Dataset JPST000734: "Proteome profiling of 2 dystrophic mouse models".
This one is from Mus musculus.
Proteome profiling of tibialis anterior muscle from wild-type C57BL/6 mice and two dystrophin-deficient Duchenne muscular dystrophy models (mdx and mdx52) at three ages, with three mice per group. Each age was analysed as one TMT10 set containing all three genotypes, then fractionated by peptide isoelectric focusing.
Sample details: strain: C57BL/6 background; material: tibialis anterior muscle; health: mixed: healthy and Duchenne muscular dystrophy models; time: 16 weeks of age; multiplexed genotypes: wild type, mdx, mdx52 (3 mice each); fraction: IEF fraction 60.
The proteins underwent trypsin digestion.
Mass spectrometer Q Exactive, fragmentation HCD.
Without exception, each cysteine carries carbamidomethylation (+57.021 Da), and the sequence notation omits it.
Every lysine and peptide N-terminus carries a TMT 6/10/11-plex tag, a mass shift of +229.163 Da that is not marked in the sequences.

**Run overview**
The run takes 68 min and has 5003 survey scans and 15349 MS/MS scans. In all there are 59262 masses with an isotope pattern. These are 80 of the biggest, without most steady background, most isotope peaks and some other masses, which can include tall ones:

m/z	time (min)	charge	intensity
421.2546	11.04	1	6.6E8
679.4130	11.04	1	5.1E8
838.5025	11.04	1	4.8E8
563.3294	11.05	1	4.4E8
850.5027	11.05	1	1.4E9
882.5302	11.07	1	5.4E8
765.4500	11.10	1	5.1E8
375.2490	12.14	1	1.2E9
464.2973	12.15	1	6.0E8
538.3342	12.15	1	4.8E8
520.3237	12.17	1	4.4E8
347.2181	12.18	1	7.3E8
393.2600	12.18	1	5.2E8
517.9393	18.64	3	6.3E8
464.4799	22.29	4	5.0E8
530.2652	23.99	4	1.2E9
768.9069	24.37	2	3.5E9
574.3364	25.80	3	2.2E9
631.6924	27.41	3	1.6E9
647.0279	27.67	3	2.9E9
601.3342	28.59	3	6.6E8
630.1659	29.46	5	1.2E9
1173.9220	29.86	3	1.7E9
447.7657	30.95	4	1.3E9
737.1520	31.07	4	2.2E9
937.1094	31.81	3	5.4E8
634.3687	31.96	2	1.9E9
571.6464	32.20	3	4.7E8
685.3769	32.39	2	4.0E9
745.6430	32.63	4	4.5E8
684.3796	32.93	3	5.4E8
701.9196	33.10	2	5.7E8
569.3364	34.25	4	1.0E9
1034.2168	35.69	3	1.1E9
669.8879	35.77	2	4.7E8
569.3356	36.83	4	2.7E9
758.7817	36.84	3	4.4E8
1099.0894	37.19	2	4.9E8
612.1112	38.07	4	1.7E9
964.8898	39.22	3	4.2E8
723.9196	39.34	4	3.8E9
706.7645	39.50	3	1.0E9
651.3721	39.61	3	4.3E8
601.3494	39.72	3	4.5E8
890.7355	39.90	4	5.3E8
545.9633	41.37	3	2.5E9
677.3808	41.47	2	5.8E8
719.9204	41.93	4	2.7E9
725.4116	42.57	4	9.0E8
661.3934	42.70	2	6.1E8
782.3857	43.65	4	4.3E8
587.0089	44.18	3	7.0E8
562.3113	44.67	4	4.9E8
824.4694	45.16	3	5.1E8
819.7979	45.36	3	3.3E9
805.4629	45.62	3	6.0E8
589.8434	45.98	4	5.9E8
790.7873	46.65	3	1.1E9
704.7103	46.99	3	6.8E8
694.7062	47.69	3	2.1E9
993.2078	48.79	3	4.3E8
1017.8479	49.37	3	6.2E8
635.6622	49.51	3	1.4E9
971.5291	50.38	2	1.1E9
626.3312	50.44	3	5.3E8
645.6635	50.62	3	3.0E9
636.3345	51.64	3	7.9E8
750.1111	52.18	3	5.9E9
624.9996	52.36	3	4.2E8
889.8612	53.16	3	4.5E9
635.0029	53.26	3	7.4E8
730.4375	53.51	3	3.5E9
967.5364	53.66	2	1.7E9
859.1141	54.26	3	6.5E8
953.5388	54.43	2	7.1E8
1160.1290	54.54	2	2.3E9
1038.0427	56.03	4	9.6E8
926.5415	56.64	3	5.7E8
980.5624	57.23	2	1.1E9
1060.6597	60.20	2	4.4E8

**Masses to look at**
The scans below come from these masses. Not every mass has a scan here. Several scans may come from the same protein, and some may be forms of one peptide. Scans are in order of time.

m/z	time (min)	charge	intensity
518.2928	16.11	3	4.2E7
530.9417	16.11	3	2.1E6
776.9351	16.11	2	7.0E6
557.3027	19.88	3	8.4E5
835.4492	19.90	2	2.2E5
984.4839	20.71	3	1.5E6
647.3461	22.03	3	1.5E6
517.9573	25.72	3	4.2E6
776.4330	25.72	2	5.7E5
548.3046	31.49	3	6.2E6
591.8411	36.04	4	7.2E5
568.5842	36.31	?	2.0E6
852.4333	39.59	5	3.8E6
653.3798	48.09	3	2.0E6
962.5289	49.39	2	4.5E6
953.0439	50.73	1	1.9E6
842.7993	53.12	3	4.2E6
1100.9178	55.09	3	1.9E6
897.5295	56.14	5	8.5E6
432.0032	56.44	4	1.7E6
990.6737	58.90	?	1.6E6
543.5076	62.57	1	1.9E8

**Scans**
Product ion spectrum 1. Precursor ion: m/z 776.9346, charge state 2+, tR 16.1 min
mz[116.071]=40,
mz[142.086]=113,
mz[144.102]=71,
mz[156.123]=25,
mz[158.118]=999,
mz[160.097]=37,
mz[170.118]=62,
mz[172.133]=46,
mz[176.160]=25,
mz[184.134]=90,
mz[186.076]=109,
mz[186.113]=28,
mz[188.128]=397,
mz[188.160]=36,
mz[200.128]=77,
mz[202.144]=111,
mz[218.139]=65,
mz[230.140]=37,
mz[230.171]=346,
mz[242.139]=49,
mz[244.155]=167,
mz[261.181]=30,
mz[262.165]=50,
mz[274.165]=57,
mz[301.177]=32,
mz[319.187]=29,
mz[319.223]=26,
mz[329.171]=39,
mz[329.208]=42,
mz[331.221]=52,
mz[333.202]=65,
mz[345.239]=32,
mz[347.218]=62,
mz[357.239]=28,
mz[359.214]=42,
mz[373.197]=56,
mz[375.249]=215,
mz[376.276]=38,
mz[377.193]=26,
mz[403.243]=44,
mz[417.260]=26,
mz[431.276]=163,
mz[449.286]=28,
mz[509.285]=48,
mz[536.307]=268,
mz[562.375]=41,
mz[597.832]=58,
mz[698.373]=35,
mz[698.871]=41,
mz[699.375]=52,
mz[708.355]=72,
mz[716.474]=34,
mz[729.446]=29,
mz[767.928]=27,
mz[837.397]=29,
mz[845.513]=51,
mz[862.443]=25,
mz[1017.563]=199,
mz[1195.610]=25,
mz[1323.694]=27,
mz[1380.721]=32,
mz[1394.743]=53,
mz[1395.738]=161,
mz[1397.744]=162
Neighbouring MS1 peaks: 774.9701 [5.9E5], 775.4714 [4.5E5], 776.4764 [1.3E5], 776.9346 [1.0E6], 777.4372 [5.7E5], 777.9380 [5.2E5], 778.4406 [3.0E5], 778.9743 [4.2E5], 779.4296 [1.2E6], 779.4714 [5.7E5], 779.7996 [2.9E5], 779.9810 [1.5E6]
Matched peaks: 376.276 is y1 +K; 536.307 is y2 +C; 708.355 is y4 +GD; 837.397 is y5 +E; 597.832 is y6++ +K; 359.214 is b1 +E; 716.474 is b2 +K; 845.513 is b3 +E; 1017.563 is b5 +GD; 509.285 is b5++; 331.221 is a1; 767.928 is precursor-H2O++; 230.171 is whole tag
What it could be:
- EKEGDCK (confidence 0.98)

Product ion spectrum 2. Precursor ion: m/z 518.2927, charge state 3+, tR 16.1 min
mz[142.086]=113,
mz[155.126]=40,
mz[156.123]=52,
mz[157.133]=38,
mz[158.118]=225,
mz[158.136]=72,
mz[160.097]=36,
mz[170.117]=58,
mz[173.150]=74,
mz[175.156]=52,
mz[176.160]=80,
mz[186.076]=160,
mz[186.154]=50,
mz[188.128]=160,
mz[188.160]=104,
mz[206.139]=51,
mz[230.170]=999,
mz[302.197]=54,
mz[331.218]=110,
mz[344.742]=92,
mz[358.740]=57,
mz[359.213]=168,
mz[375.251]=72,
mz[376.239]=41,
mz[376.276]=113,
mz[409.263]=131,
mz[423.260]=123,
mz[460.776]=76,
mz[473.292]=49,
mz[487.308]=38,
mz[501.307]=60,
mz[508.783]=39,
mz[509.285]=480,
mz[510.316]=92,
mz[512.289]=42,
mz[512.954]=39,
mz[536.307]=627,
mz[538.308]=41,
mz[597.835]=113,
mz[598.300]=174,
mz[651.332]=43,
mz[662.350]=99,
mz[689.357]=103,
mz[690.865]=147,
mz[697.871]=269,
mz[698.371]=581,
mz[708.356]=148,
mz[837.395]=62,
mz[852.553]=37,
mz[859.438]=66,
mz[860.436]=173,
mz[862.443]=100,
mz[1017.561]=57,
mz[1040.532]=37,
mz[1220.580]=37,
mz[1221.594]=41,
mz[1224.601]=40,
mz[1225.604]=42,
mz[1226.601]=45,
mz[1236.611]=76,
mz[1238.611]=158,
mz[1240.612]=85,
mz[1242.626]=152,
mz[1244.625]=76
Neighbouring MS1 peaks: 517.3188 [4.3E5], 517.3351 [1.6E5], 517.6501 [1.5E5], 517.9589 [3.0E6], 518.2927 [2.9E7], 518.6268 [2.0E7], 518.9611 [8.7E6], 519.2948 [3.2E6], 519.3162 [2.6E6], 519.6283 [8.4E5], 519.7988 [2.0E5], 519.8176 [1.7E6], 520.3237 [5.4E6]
The same neutral mass as scan 1, in a different charge state and at about the same time. Shared peaks include that scan's b1, b5, b5++, y1, y2, y4, y5 and y6++.
Matched peaks: 376.276 is y1 +K; 536.307 is y2 +C; 651.332 is y3 +D; 708.356 is y4 +G; 837.395 is y5 +E; 597.835 is y6++ +K; 359.213 is b1 +E; 358.740 is b2++ +K; 423.260 is b3++ +E; 1017.561 is b5 +GD; 509.285 is b5++; 331.218 is a1; 512.289 is precursor-H2O+++; 230.170 is whole tag
What it could be:
- EKEGDCK (confidence 0.99)

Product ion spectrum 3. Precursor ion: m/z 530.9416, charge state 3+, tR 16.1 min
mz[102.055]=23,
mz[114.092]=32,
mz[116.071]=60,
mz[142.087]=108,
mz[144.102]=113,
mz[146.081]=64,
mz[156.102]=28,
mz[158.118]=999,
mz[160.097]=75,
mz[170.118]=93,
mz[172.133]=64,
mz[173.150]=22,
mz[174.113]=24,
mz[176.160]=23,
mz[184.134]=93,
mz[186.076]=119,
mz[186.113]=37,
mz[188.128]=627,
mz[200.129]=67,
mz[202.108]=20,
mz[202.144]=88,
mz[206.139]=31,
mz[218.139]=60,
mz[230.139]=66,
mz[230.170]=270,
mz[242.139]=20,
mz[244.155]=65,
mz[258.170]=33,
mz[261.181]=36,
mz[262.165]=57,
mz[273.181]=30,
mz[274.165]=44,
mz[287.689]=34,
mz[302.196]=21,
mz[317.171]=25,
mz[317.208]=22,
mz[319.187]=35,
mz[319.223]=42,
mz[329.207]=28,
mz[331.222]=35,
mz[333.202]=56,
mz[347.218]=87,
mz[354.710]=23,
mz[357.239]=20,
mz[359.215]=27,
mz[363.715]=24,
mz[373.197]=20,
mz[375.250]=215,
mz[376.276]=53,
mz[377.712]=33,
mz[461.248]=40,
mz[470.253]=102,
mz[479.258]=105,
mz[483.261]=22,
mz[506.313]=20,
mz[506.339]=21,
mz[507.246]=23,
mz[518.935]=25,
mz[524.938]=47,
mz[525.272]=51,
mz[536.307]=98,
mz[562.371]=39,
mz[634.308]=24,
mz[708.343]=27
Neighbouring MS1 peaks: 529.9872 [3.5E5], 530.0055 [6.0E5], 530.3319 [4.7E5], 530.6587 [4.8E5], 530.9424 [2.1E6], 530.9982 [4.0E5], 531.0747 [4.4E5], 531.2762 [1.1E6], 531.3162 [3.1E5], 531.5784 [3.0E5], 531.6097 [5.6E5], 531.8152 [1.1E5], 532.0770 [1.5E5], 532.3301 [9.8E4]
Matched peaks: 376.276 is y1 +K; 536.307 is y2 +C; 708.343 is y4 +GD; 377.712 is b2++ +E(ca)K; 634.308 is y3-NH3; 317.171 is y3-H2O++; 524.938 is precursor-H2O+++; 525.272 is precursor-NH3+++; 102.055 is imm(E); 230.170 is whole tag
What it could be:
- EKEGDCK, carrying a calcium ion in place of two protons (+37.947 Da) at an undetermined site (confidence 0.40)
- something else (confidence 0.60)

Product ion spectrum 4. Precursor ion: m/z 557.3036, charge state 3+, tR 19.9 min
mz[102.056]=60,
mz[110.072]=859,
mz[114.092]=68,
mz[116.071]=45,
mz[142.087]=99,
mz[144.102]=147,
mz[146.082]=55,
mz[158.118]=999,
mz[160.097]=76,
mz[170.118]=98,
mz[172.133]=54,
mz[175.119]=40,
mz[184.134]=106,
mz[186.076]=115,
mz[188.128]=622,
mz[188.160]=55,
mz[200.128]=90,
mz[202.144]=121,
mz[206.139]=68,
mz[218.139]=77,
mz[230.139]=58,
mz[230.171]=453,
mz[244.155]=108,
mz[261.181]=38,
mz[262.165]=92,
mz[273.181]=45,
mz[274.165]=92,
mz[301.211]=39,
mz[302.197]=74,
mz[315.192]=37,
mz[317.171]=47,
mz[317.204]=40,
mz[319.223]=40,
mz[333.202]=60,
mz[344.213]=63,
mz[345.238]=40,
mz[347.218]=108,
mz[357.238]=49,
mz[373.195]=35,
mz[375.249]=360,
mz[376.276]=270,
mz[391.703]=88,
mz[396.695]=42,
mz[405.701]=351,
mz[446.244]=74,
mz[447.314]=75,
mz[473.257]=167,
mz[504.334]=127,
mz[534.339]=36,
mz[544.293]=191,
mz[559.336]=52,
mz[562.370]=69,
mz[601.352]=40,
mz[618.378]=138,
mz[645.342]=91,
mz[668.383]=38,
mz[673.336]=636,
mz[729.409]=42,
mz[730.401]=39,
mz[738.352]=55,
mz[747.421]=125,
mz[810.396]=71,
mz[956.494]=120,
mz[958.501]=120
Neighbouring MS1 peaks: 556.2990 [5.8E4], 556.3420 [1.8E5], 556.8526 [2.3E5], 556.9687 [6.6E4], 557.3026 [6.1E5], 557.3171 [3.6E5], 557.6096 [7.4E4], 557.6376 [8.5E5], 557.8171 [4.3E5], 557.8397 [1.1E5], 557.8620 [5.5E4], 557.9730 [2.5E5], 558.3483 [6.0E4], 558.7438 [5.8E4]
Matched peaks: 376.276 is y1 +K; 447.314 is y2 +A; 504.334 is y3 +G; 618.378 is y4 +N; 747.421 is y5 +E; 344.213 is b1 +N; 473.257 is b2 +E; 544.293 is b3 +A; 673.336 is b4 +E; 810.396 is b5 +H; 405.701 is b5++; 244.155 is y3-NH3++; 601.352 is y4-NH3; 729.409 is y5-H2O; 730.401 is y5-NH3; 396.695 is b5-H2O++; 645.342 is a4; 102.056 is imm(E); 110.072 is imm(H); 230.171 is whole tag
What it could be:
- NEAEHIENGAK (confidence 0.99)

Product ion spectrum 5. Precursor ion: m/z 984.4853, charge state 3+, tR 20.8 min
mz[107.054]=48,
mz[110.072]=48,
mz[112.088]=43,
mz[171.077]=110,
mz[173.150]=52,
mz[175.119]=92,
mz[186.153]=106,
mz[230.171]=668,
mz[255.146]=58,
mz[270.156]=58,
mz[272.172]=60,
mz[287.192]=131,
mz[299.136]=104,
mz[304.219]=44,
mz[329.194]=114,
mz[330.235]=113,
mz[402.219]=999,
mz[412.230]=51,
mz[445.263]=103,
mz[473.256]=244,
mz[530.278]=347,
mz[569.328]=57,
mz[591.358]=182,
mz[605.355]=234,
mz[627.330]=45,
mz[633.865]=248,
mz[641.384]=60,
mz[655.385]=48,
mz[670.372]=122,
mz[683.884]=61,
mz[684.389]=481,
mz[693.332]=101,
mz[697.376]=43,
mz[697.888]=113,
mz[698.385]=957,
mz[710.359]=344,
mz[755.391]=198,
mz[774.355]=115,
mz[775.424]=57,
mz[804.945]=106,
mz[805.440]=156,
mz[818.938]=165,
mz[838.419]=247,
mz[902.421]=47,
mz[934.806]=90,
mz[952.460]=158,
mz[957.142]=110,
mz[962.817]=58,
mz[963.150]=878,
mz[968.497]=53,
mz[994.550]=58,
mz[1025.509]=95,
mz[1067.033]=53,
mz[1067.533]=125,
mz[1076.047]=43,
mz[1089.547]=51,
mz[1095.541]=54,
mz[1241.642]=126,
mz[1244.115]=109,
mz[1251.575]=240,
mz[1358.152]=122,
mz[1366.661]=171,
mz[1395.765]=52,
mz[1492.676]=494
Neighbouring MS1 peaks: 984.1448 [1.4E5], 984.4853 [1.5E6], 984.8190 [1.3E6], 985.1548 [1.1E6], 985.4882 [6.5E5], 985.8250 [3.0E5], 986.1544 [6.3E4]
Matched peaks: 175.119 is y1 +R; 272.172 is y2 +P; 329.194 is y3 +G; 774.355 is y7; 902.421 is y9 +GA; 287.192 is b1 +G; 402.219 is b2 +D; 473.256 is b3 +A; 530.278 is b4 +G; 627.330 is b5 +P; 755.391 is b7 +AG; 605.355 is b9++ +PK; 633.865 is b10++ +G; 1395.765 is b11 +E; 698.385 is b11++; 775.424 is b13++ +PG; 818.938 is b14++ +S; 968.497 is b17++ +P(ox)GE; 1025.509 is b18++ +N; 1089.547 is b20++ +GA; 255.146 is y2-NH3; 412.230 is y4-CH4SO; 710.359 is y7-CH4SO; 838.419 is y9-CH4SO; 952.460 is y10-CH4SO; 1251.575 is y13-CH4SO; 1492.676 is y16-CH4SO; 445.263 is a3; 963.150 is precursor-CH4SO+++; 171.077 is internal P(ox)G; 299.136 is internal P(ox)GQ; 641.384 is internal PKGE; 112.088 is imm(R-NH3); 230.171 is whole tag
What it could be:
- GDAGPAGPKGEPGSP(ox)GENGAP(ox)GQM(ox)GPR (confidence 0.70)
- something else (confidence 0.30)

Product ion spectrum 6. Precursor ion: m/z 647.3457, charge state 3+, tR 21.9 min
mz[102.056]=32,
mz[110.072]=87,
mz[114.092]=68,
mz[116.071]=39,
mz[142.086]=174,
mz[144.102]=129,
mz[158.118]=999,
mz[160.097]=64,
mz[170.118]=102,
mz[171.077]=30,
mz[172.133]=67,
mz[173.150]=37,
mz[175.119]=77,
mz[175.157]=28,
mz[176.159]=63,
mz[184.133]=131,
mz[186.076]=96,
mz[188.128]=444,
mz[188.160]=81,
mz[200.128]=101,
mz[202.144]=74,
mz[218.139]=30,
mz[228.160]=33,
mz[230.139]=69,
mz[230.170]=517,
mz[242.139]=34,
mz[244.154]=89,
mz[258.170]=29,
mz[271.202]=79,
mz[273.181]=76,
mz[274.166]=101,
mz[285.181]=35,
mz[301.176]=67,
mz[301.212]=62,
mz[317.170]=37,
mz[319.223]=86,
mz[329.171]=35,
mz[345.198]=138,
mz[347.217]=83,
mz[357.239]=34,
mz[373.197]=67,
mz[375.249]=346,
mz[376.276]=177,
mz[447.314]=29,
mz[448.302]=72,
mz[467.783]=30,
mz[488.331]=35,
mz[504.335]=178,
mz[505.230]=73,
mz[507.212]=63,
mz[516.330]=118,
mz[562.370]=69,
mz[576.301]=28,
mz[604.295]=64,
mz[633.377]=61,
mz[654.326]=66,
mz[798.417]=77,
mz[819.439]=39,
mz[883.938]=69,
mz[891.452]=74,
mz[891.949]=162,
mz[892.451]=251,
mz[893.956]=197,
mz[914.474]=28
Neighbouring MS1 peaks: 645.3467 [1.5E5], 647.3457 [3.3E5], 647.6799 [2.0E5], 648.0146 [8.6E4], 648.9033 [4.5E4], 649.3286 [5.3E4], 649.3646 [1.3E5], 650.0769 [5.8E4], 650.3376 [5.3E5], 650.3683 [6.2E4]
Matched peaks: 376.276 is y1 +K; 447.314 is y2 +A; 504.335 is y3 +G; 633.377 is y4 +E; 819.439 is y6 +GE; 798.417 is y10++; 345.198 is b1 +D; 505.230 is b2 +C; 604.295 is b3 +V; 654.326 is b7++; 244.154 is y3-NH3++; 373.197 is y5-NH3++; 576.301 is a3; 102.056 is imm(E); 230.170 is whole tag
What it could be:
- DCVCKGEEGAK (confidence 0.99)

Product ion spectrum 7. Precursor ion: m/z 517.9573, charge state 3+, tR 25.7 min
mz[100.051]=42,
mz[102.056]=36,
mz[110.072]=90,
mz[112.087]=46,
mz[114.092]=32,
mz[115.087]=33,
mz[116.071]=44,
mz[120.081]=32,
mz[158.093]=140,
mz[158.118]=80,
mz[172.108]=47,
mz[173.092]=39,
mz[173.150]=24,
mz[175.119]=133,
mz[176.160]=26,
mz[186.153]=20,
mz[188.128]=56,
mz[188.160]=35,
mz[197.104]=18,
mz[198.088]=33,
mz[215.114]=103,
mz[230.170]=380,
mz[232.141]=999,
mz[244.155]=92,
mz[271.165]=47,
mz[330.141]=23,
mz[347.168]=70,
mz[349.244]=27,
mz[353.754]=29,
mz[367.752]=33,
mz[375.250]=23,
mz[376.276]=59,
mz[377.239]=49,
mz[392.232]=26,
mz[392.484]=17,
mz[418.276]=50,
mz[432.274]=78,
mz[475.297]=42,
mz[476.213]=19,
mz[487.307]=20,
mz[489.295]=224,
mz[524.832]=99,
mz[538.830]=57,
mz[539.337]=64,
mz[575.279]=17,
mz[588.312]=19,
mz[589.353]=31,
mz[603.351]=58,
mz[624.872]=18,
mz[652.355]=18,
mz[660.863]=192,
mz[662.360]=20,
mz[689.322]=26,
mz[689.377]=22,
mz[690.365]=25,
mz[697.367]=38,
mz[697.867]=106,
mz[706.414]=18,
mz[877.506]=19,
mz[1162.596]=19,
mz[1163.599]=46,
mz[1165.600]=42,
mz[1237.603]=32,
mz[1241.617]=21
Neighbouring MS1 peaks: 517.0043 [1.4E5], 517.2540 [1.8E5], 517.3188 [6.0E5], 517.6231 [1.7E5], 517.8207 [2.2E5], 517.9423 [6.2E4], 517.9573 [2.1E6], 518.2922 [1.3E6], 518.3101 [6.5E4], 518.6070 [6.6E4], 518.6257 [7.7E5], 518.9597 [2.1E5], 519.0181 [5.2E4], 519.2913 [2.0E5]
Matched peaks: 175.119 is y1 +R; 232.141 is y2 +G; 347.168 is y3 +D; 476.213 is y4 +E; 575.279 is y5 +V; 689.322 is y6 +N; 588.312 is y8++ +KE; 377.239 is b1 +F; 367.752 is b2++ +K; 432.274 is b3++ +E; 489.295 is b4++ +N; 538.830 is b5++ +V; 603.351 is b6++ +E; 660.863 is b7++ +D; 689.377 is b8++ +G; 158.093 is y1-NH3; 215.114 is y2-NH3; 330.141 is y3-NH3; 652.355 is b7-NH3++; 349.244 is a1; 487.307 is internal KE; 102.056 is imm(E); 112.087 is imm(R-NH3); 120.081 is imm(F); 230.170 is whole tag; 539.337 is b5++ 13C
What it could be:
- FKENVEDGR (confidence 0.99)

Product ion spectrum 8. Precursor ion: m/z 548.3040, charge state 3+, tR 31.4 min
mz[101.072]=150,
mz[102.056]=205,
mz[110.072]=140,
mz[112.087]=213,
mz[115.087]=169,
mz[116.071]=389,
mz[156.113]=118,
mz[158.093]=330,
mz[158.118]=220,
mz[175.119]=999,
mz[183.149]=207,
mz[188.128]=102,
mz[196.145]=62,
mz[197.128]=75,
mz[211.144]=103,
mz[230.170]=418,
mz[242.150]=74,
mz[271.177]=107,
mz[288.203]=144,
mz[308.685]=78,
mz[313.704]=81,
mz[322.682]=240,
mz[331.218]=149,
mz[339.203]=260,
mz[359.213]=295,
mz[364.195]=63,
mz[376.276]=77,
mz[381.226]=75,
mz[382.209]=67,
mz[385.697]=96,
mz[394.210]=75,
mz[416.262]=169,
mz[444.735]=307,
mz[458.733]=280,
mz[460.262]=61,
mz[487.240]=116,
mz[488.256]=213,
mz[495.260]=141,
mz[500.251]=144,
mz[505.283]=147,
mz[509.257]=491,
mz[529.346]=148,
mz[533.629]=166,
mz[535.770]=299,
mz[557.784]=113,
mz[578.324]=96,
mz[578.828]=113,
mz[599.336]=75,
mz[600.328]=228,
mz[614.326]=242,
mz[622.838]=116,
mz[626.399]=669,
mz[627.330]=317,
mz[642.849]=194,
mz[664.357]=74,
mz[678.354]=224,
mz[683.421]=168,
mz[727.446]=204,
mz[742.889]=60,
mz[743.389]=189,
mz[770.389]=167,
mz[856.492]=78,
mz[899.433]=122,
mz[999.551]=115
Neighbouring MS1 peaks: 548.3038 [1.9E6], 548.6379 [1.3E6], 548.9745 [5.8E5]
Matched peaks: 175.119 is y1 +R; 288.203 is y2 +L; 416.262 is y3 +Q; 529.346 is y4 +I; 626.399 is y5 +P; 313.704 is y5++; 727.446 is y6 +T; 856.492 is y7 +E; 999.551 is y8 +E(me); 578.324 is y9++ +R; 642.849 is y10++ +E; 359.213 is b1 +E; 488.256 is b2 +E; 322.682 is b3++ +R; 394.210 is b4++ +E(me); 458.733 is b5++ +E; 509.257 is b6++ +T; 557.784 is b7++ +P; 614.326 is b8++ +I; 678.354 is b9++ +Q; 158.093 is y1-NH3; 271.177 is y2-NH3; 627.330 is b3-NH3; 770.389 is b4-NH3; 385.697 is b4-NH3++; 899.433 is b5-NH3; 500.251 is b6-H2O++; 331.218 is a1; 460.262 is a2; 183.149 is internal PI-CO; 211.144 is internal PI; 242.150 is internal IQ; 339.203 is internal PIQ; 101.072 is imm(Q); 102.056 is imm(E); 112.087 is imm(R-NH3); 230.170 is whole tag; 578.828 is y9++ 13C
What it could be:
- EERE(me)ETPIQLR (confidence 0.90)

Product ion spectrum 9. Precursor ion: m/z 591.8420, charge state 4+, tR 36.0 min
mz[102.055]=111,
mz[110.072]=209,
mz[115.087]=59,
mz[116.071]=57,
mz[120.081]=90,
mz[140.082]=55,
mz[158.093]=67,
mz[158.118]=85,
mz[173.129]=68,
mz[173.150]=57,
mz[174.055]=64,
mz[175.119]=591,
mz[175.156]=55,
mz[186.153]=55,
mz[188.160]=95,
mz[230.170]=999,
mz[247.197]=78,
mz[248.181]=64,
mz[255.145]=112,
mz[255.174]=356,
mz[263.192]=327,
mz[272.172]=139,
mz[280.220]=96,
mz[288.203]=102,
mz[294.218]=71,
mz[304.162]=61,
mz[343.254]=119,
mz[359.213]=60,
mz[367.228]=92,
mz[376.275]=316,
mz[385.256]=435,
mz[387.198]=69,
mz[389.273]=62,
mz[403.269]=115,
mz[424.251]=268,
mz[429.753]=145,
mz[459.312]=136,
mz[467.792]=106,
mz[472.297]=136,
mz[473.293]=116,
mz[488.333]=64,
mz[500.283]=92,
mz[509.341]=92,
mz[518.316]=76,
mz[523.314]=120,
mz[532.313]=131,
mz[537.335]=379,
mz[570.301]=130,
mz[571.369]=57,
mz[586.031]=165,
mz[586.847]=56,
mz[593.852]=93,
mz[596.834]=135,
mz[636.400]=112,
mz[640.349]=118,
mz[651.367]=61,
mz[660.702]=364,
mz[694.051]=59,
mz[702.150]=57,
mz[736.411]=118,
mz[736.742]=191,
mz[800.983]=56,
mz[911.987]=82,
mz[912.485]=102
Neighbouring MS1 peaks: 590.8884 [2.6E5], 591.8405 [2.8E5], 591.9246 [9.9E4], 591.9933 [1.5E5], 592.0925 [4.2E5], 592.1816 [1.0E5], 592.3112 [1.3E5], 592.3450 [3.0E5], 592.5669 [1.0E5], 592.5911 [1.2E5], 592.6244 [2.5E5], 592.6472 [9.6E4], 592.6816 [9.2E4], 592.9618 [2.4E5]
Matched peaks: 175.119 is y1 +R; 272.172 is y2 +P; 385.256 is y3 +I; 500.283 is y4 +D; 586.847 is y8++; 651.367 is y9++ +E; 294.218 is b1++ +K; 403.269 is b3++ +AF; 467.792 is b4++ +E; 532.313 is b5++ +E; 596.834 is b6++ +E; 640.349 is b7++ +S; 660.702 is b11+++; 158.093 is y1-NH3; 255.145 is y2-NH3; 102.055 is imm(E); 120.081 is imm(F); 230.170 is whole tag
What it could be:
- KAFEEESVEKDIPR (confidence 0.99)

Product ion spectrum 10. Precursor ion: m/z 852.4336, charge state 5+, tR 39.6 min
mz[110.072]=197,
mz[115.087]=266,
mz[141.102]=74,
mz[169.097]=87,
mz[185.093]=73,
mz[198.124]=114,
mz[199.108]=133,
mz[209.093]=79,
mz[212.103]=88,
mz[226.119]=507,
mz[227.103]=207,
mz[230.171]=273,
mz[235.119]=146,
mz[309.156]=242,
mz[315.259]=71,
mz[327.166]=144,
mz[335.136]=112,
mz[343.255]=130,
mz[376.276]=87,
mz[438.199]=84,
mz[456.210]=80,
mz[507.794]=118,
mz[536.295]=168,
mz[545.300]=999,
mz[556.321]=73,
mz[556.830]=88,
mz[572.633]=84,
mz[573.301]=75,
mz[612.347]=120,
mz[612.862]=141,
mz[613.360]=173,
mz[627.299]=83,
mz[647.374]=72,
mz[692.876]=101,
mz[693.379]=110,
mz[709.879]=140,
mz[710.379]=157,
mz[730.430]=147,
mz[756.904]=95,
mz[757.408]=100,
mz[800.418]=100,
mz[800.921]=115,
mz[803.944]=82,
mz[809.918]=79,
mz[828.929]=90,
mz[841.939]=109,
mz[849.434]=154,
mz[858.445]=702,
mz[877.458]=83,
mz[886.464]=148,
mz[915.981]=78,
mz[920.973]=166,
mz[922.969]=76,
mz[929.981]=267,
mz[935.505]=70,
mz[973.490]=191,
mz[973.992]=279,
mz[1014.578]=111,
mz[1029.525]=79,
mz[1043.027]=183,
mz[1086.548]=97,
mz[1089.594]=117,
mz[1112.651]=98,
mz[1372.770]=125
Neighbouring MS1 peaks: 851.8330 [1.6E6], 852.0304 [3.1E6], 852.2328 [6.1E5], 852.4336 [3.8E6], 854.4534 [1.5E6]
Matched peaks: 612.347 is y6; 1089.594 is y10; 545.300 is y10++; 709.879 is y13++ +TLD; 809.918 is y15++ +AE; 858.445 is y16++ +P; 572.633 is y16+++; 922.969 is y17++ +E; 973.490 is y18++ +T; 343.255 is b1 +I; 1014.578 is b7; 507.794 is b7++; 556.321 is b8++ +P; 612.862 is b9++ +L; 692.876 is b10++ +C; 756.904 is b11++ +Q; 800.418 is b12++ +S; 886.464 is b14++ +TA; 929.981 is b15++ +S; 1043.027 is b17++ +PE; 935.505 is y9-NH3; 536.295 is y10-H2O++; 800.921 is y15-H2O++; 849.434 is y16-H2O++; 841.939 is b13-H2O++; 877.458 is b14-H2O++; 920.973 is b15-H2O++; 315.259 is a1; 141.102 is internal PA-CO; 169.097 is internal PA; 185.093 is internal SP; 198.124 is internal PQ-CO; 199.108 is internal PE-CO; 209.093 is internal PE-H2O; 226.119 is internal PQ; 227.103 is internal PE; 309.156 is internal PQT-H2O; 327.166 is internal PQT; 456.210 is internal EPQT; 627.299 is internal PAETLD; 110.072 is imm(H); 230.171 is whole tag; 613.360 is b9++ 13C; 693.379 is b10++ 13C; 710.379 is y13++ 13C; 757.408 is b11++ 13C; 973.992 is y18++ 13C
What it could be:
- ITAVERDPLCQSTASPEPQTEPAETLDHSPRPSVGPR via the M+3 peak (confidence 0.85)
- something else (confidence 0.15)

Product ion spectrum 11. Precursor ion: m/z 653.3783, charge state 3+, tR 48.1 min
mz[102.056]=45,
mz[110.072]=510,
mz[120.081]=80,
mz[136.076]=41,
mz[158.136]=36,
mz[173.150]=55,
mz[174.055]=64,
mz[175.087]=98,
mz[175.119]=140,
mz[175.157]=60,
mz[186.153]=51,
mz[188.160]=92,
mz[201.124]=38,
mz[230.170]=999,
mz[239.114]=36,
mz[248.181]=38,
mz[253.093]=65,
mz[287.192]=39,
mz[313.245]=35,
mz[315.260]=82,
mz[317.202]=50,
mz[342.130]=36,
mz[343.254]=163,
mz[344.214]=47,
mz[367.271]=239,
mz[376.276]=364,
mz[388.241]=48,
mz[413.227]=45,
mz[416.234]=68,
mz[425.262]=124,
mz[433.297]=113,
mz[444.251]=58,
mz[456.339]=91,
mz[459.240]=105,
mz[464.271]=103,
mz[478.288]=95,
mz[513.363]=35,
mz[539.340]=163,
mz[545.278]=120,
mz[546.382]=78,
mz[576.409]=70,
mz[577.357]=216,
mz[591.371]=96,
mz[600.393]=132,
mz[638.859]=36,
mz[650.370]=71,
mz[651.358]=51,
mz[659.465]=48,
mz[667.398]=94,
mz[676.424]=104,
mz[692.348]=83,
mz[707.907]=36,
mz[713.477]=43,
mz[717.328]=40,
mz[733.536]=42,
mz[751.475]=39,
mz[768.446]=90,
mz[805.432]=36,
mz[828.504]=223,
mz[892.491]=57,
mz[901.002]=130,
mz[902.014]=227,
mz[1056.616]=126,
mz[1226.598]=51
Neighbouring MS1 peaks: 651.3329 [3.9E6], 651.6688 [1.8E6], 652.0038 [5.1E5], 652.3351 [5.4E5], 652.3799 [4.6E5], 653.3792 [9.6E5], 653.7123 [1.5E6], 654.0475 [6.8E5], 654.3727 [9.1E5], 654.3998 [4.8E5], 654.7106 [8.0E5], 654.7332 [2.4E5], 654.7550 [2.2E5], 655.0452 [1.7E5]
Matched peaks: 376.276 is y1 +K; 733.536 is y2 +K; 367.271 is y2++; 577.357 is y6++; 287.192 is b1 +G; 416.234 is b2 +E; 545.278 is b3 +E; 692.348 is b4 +F; 805.432 is b5 +L; 388.241 is a2; 102.056 is imm(E); 120.081 is imm(F); 230.170 is whole tag
What it could be:
- GEEFLSAFDKK (confidence 0.99)

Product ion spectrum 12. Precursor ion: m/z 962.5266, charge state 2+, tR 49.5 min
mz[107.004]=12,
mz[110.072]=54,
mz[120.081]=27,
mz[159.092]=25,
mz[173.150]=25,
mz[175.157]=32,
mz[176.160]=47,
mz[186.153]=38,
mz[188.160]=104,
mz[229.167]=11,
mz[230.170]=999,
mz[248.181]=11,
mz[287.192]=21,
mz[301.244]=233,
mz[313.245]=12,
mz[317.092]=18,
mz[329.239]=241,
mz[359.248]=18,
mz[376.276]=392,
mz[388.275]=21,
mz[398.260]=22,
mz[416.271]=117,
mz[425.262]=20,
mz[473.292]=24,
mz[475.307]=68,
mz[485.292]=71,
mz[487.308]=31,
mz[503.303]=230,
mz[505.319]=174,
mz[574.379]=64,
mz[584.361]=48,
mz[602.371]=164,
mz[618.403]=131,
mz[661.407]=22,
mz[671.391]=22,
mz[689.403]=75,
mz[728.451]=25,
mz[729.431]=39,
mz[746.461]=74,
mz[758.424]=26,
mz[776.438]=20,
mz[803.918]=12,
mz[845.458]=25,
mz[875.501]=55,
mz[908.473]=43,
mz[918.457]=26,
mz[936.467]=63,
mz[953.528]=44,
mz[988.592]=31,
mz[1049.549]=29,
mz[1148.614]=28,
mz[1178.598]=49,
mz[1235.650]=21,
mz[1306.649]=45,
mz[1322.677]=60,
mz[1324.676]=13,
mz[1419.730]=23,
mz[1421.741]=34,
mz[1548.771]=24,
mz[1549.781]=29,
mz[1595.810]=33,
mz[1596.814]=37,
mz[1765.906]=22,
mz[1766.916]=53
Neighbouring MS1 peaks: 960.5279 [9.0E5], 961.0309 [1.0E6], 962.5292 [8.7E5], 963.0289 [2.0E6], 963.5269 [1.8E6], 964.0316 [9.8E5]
Matched peaks: 376.276 is y1 +K; 505.319 is y2 +E; 618.403 is y3 +L; 746.461 is y4 +Q; 875.501 is y5 +E; 988.592 is y6 +L; 1148.614 is y7 +C; 1235.650 is y8 +S; 1322.677 is y9 +S; 1421.741 is y10 +V; 1595.810 is y12 +SS; 329.239 is b1 +V; 416.271 is b2 +S; 503.303 is b3 +S; 602.371 is b4 +V; 689.403 is b5 +S; 776.438 is b6 +S; 936.467 is b7 +C; 1049.549 is b8 +L; 1178.598 is b9 +E; 1306.649 is b10 +Q; 1419.730 is b11 +L; 1548.771 is b12 +E; 359.248 is y1-NH3; 487.308 is y2-H2O; 728.451 is y4-H2O; 729.431 is y4-NH3; 398.260 is b2-H2O; 485.292 is b3-H2O; 584.361 is b4-H2O; 671.391 is b5-H2O; 758.424 is b6-H2O; 918.457 is b7-H2O; 301.244 is a1; 388.275 is a2; 475.307 is a3; 574.379 is a4; 661.407 is a5; 908.473 is a7; 953.528 is precursor-H2O++; 230.170 is whole tag; 1549.781 is b12 13C; 1596.814 is y12 13C
What it could be:
- VSSVSSCLEQLEK (confidence 0.99)

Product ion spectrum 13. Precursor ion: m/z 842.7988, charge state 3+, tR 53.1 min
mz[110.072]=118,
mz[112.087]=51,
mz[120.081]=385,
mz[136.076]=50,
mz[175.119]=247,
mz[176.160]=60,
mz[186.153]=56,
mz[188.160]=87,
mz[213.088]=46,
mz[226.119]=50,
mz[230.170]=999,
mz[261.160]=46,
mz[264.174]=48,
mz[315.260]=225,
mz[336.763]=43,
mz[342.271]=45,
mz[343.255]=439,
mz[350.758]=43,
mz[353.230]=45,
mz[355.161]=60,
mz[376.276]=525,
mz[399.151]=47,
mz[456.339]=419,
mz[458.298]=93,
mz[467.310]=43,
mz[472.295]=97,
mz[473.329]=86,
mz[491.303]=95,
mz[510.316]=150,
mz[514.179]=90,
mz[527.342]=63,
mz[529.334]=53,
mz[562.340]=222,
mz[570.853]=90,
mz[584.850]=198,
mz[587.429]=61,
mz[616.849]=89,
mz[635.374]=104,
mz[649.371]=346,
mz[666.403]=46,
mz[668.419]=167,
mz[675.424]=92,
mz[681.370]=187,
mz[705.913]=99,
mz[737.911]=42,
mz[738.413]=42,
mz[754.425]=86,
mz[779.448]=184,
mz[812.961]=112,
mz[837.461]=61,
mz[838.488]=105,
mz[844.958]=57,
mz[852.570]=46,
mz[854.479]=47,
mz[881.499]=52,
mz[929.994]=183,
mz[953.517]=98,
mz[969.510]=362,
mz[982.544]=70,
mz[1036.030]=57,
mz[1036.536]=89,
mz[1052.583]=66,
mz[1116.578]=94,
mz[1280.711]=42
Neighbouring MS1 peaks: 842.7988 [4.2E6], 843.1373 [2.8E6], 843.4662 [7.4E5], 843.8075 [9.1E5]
Matched peaks: 175.119 is y1 +R; 527.342 is y4 +PVR; 264.174 is y4++; 649.371 is y12++; 705.913 is y13++ +L; 779.448 is y14++ +F; 929.994 is y17++ +GED; 1036.030 is y19++ +PD; 343.255 is b1 +I; 456.339 is b2 +L; 668.419 is b4 +PD; 854.479 is b6 +GE; 969.510 is b7 +D; 1116.578 is b8 +F; 510.316 is y4-NH3; 666.403 is y6-NH3; 881.499 is y8-NH3; 982.544 is y9-NH3; 1280.711 is y12-NH3; 315.260 is a1; 213.088 is internal PD; 261.160 is internal FL; 353.230 is internal PVR; 399.151 is internal PDGE; 514.179 is internal PDGED; 112.087 is imm(R-NH3); 120.081 is imm(F); 230.170 is whole tag; 1036.536 is y19++ 13C
What it could be:
- ILPDGEDFLAVQTSQGVPVRR (confidence 0.90)

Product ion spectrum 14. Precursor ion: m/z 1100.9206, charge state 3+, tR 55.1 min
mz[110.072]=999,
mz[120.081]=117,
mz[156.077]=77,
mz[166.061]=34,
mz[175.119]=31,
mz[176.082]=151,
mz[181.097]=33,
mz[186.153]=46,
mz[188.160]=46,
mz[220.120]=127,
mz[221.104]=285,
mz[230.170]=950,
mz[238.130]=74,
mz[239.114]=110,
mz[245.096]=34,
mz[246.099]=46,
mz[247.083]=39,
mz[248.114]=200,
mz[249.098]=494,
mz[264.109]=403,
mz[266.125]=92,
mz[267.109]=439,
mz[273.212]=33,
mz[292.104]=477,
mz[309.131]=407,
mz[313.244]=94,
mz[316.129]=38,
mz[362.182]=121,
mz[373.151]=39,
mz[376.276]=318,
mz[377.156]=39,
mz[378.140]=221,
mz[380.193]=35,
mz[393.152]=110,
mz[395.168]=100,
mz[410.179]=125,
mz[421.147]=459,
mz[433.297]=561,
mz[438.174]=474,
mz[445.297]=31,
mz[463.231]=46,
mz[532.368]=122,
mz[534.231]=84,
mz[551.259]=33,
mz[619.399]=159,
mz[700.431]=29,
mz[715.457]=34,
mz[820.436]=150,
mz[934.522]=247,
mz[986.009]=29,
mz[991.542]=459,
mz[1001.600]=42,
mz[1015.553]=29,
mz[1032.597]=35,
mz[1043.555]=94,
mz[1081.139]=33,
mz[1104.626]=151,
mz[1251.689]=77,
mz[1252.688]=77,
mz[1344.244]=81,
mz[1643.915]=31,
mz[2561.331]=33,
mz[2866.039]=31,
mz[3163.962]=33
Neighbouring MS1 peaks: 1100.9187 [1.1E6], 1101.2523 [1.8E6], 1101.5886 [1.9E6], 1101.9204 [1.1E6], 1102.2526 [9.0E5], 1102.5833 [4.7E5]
Matched peaks: no ion series assigned
What it could be: none found

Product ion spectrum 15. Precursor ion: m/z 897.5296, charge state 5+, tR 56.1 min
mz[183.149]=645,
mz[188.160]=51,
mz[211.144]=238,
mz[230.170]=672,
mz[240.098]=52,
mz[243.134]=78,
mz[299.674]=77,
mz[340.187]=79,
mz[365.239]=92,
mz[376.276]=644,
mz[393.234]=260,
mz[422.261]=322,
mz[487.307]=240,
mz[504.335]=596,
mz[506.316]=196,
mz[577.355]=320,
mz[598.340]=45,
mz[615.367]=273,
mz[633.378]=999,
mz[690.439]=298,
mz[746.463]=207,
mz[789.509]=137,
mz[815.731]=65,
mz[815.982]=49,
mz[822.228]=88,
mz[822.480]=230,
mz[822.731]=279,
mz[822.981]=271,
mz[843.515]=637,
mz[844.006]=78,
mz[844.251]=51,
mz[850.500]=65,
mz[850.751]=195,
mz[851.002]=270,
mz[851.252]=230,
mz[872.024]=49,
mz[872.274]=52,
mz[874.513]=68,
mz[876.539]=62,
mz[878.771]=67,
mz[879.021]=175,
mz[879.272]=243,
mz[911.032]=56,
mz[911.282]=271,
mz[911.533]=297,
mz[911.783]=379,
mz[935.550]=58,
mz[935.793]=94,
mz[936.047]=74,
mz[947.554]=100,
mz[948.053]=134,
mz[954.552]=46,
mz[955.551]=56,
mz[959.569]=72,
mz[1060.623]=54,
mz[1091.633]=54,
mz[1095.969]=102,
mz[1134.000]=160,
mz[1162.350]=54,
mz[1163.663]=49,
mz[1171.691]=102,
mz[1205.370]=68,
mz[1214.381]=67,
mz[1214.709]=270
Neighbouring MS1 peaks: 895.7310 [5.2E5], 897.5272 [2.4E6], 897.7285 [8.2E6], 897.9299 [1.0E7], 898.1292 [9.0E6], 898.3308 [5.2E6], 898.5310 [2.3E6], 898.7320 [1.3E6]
Matched peaks: 376.276 is y1 +K; 504.335 is y2 +Q; 633.378 is y3 +E; 746.463 is y4 +I; 843.515 is y5 +P; 422.261 is y5++; 393.234 is b1 +Y; 506.316 is b2 +I; 577.355 is b3 +A; 690.439 is b4 +I; 789.509 is b5 +V; 876.539 is b6 +S; 947.554 is b13++; 1095.969 is b23+++; 1214.381 is b26+++ +LLE; 487.307 is y2-NH3; 615.367 is y3-H2O; 954.552 is y6-H2O; 959.569 is b7-H2O; 1060.623 is b8-H2O; 874.513 is b12-NH3++; 365.239 is a1; 183.149 is internal PI-CO; 211.144 is internal PI; 243.134 is internal EI; 340.187 is internal LEP; 230.170 is whole tag; 948.053 is b13++ 13C; 1214.709 is b26+++ 13C
What it could be:
- YIAIVSTTVETKEPEKEIRPALELLEPIEQK (confidence 0.90)

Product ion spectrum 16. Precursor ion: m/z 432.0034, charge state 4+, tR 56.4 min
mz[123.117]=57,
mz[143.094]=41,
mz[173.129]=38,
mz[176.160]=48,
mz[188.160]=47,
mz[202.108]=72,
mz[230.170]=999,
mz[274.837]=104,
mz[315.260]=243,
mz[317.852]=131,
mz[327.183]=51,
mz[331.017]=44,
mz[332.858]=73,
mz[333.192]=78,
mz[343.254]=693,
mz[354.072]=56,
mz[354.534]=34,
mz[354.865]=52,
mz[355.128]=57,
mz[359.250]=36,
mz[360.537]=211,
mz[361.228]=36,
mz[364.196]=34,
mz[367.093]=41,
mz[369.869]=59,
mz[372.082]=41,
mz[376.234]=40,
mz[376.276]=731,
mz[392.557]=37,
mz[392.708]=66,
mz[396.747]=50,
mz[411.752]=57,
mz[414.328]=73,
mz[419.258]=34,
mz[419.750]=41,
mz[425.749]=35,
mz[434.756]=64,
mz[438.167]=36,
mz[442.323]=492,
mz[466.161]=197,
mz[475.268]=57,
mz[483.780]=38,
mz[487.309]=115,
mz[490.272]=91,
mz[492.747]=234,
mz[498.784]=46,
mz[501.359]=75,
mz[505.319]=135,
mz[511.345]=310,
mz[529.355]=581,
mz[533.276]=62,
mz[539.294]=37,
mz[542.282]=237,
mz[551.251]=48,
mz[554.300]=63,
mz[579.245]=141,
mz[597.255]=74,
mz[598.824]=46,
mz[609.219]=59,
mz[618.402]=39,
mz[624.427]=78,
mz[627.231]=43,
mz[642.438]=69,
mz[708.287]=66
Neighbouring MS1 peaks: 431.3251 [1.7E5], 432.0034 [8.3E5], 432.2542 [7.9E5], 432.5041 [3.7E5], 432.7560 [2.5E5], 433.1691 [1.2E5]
Matched peaks: 376.276 is y1 +K; 505.319 is y2 +E; 618.402 is y3 +L; 492.747 is y6++ +AE(ca)Q; 542.282 is y7++ +V; 598.824 is y8++ +I; 343.254 is b1 +L; 442.323 is b2 +V; 529.355 is b3 +S; 642.438 is b4 +I; 359.250 is y1-NH3; 487.309 is y2-H2O; 533.276 is y7-H2O++; 511.345 is b3-H2O; 624.427 is b4-H2O; 315.260 is a1; 414.328 is a2; 501.359 is a3; 367.093 is internal AE(ca)Q; 466.161 is internal VAE(ca)Q; 230.170 is whole tag
What it could be:
- LVSIVAEQLEK + a calcium ion in place of two protons (+37.947 Da) (site open) (confidence 0.90)

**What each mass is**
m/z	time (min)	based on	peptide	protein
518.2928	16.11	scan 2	EKEGDCK	Lama2
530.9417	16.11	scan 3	EKEGDCK + a calcium ion in place of two protons (+37.947 Da) (site open) (only a guess)	Lama2, if the peptide is right
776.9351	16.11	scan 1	EKEGDCK	Lama2
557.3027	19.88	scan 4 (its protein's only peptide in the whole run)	NEAEHIENGAK	Erbin (rests on one peptide)
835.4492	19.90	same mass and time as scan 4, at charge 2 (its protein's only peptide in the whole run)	NEAEHIENGAK	Erbin (rests on one peptide)
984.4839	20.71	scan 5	GDAGPAGPKGEPGSP(ox)GENGAP(ox)GQM(ox)GPR (uncertain)	Col1a1, if the peptide is right
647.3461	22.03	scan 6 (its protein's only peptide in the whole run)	DCVCKGEEGAK	Mt3 (rests on one peptide)
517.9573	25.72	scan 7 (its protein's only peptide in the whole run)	FKENVEDGR	Fmo2 (rests on one peptide)
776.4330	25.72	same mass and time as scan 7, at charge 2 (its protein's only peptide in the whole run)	FKENVEDGR	Fmo2 (rests on one peptide)
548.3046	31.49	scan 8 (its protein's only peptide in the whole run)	EERE(me)ETPIQLR	Tcap (rests on one peptide)
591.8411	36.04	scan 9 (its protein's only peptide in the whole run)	KAFEEESVEKDIPR	Chil3 (rests on one peptide)
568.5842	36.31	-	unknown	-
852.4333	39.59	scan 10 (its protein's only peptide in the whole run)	ITAVERDPLCQSTASPEPQTEPAETLDHSPRPSVGPR via the M+3 peak	Adprhl1 (rests on one peptide)
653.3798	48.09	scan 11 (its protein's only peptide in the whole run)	GEEFLSAFDKK	Prrc2b (rests on one peptide)
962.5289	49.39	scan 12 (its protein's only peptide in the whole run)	VSSVSSCLEQLEK	Hip1 (rests on one peptide)
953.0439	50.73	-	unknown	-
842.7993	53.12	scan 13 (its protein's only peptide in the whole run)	ILPDGEDFLAVQTSQGVPVRR	Inppl1 (rests on one peptide)
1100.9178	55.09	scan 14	unknown	-
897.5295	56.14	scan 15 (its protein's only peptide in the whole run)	YIAIVSTTVETKEPEKEIRPALELLEPIEQK	Gdi2 (rests on one peptide)
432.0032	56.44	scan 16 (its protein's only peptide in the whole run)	LVSIVAEQLEK + a calcium ion in place of two protons (+37.947 Da) (site open)	Ogt (rests on one peptide)
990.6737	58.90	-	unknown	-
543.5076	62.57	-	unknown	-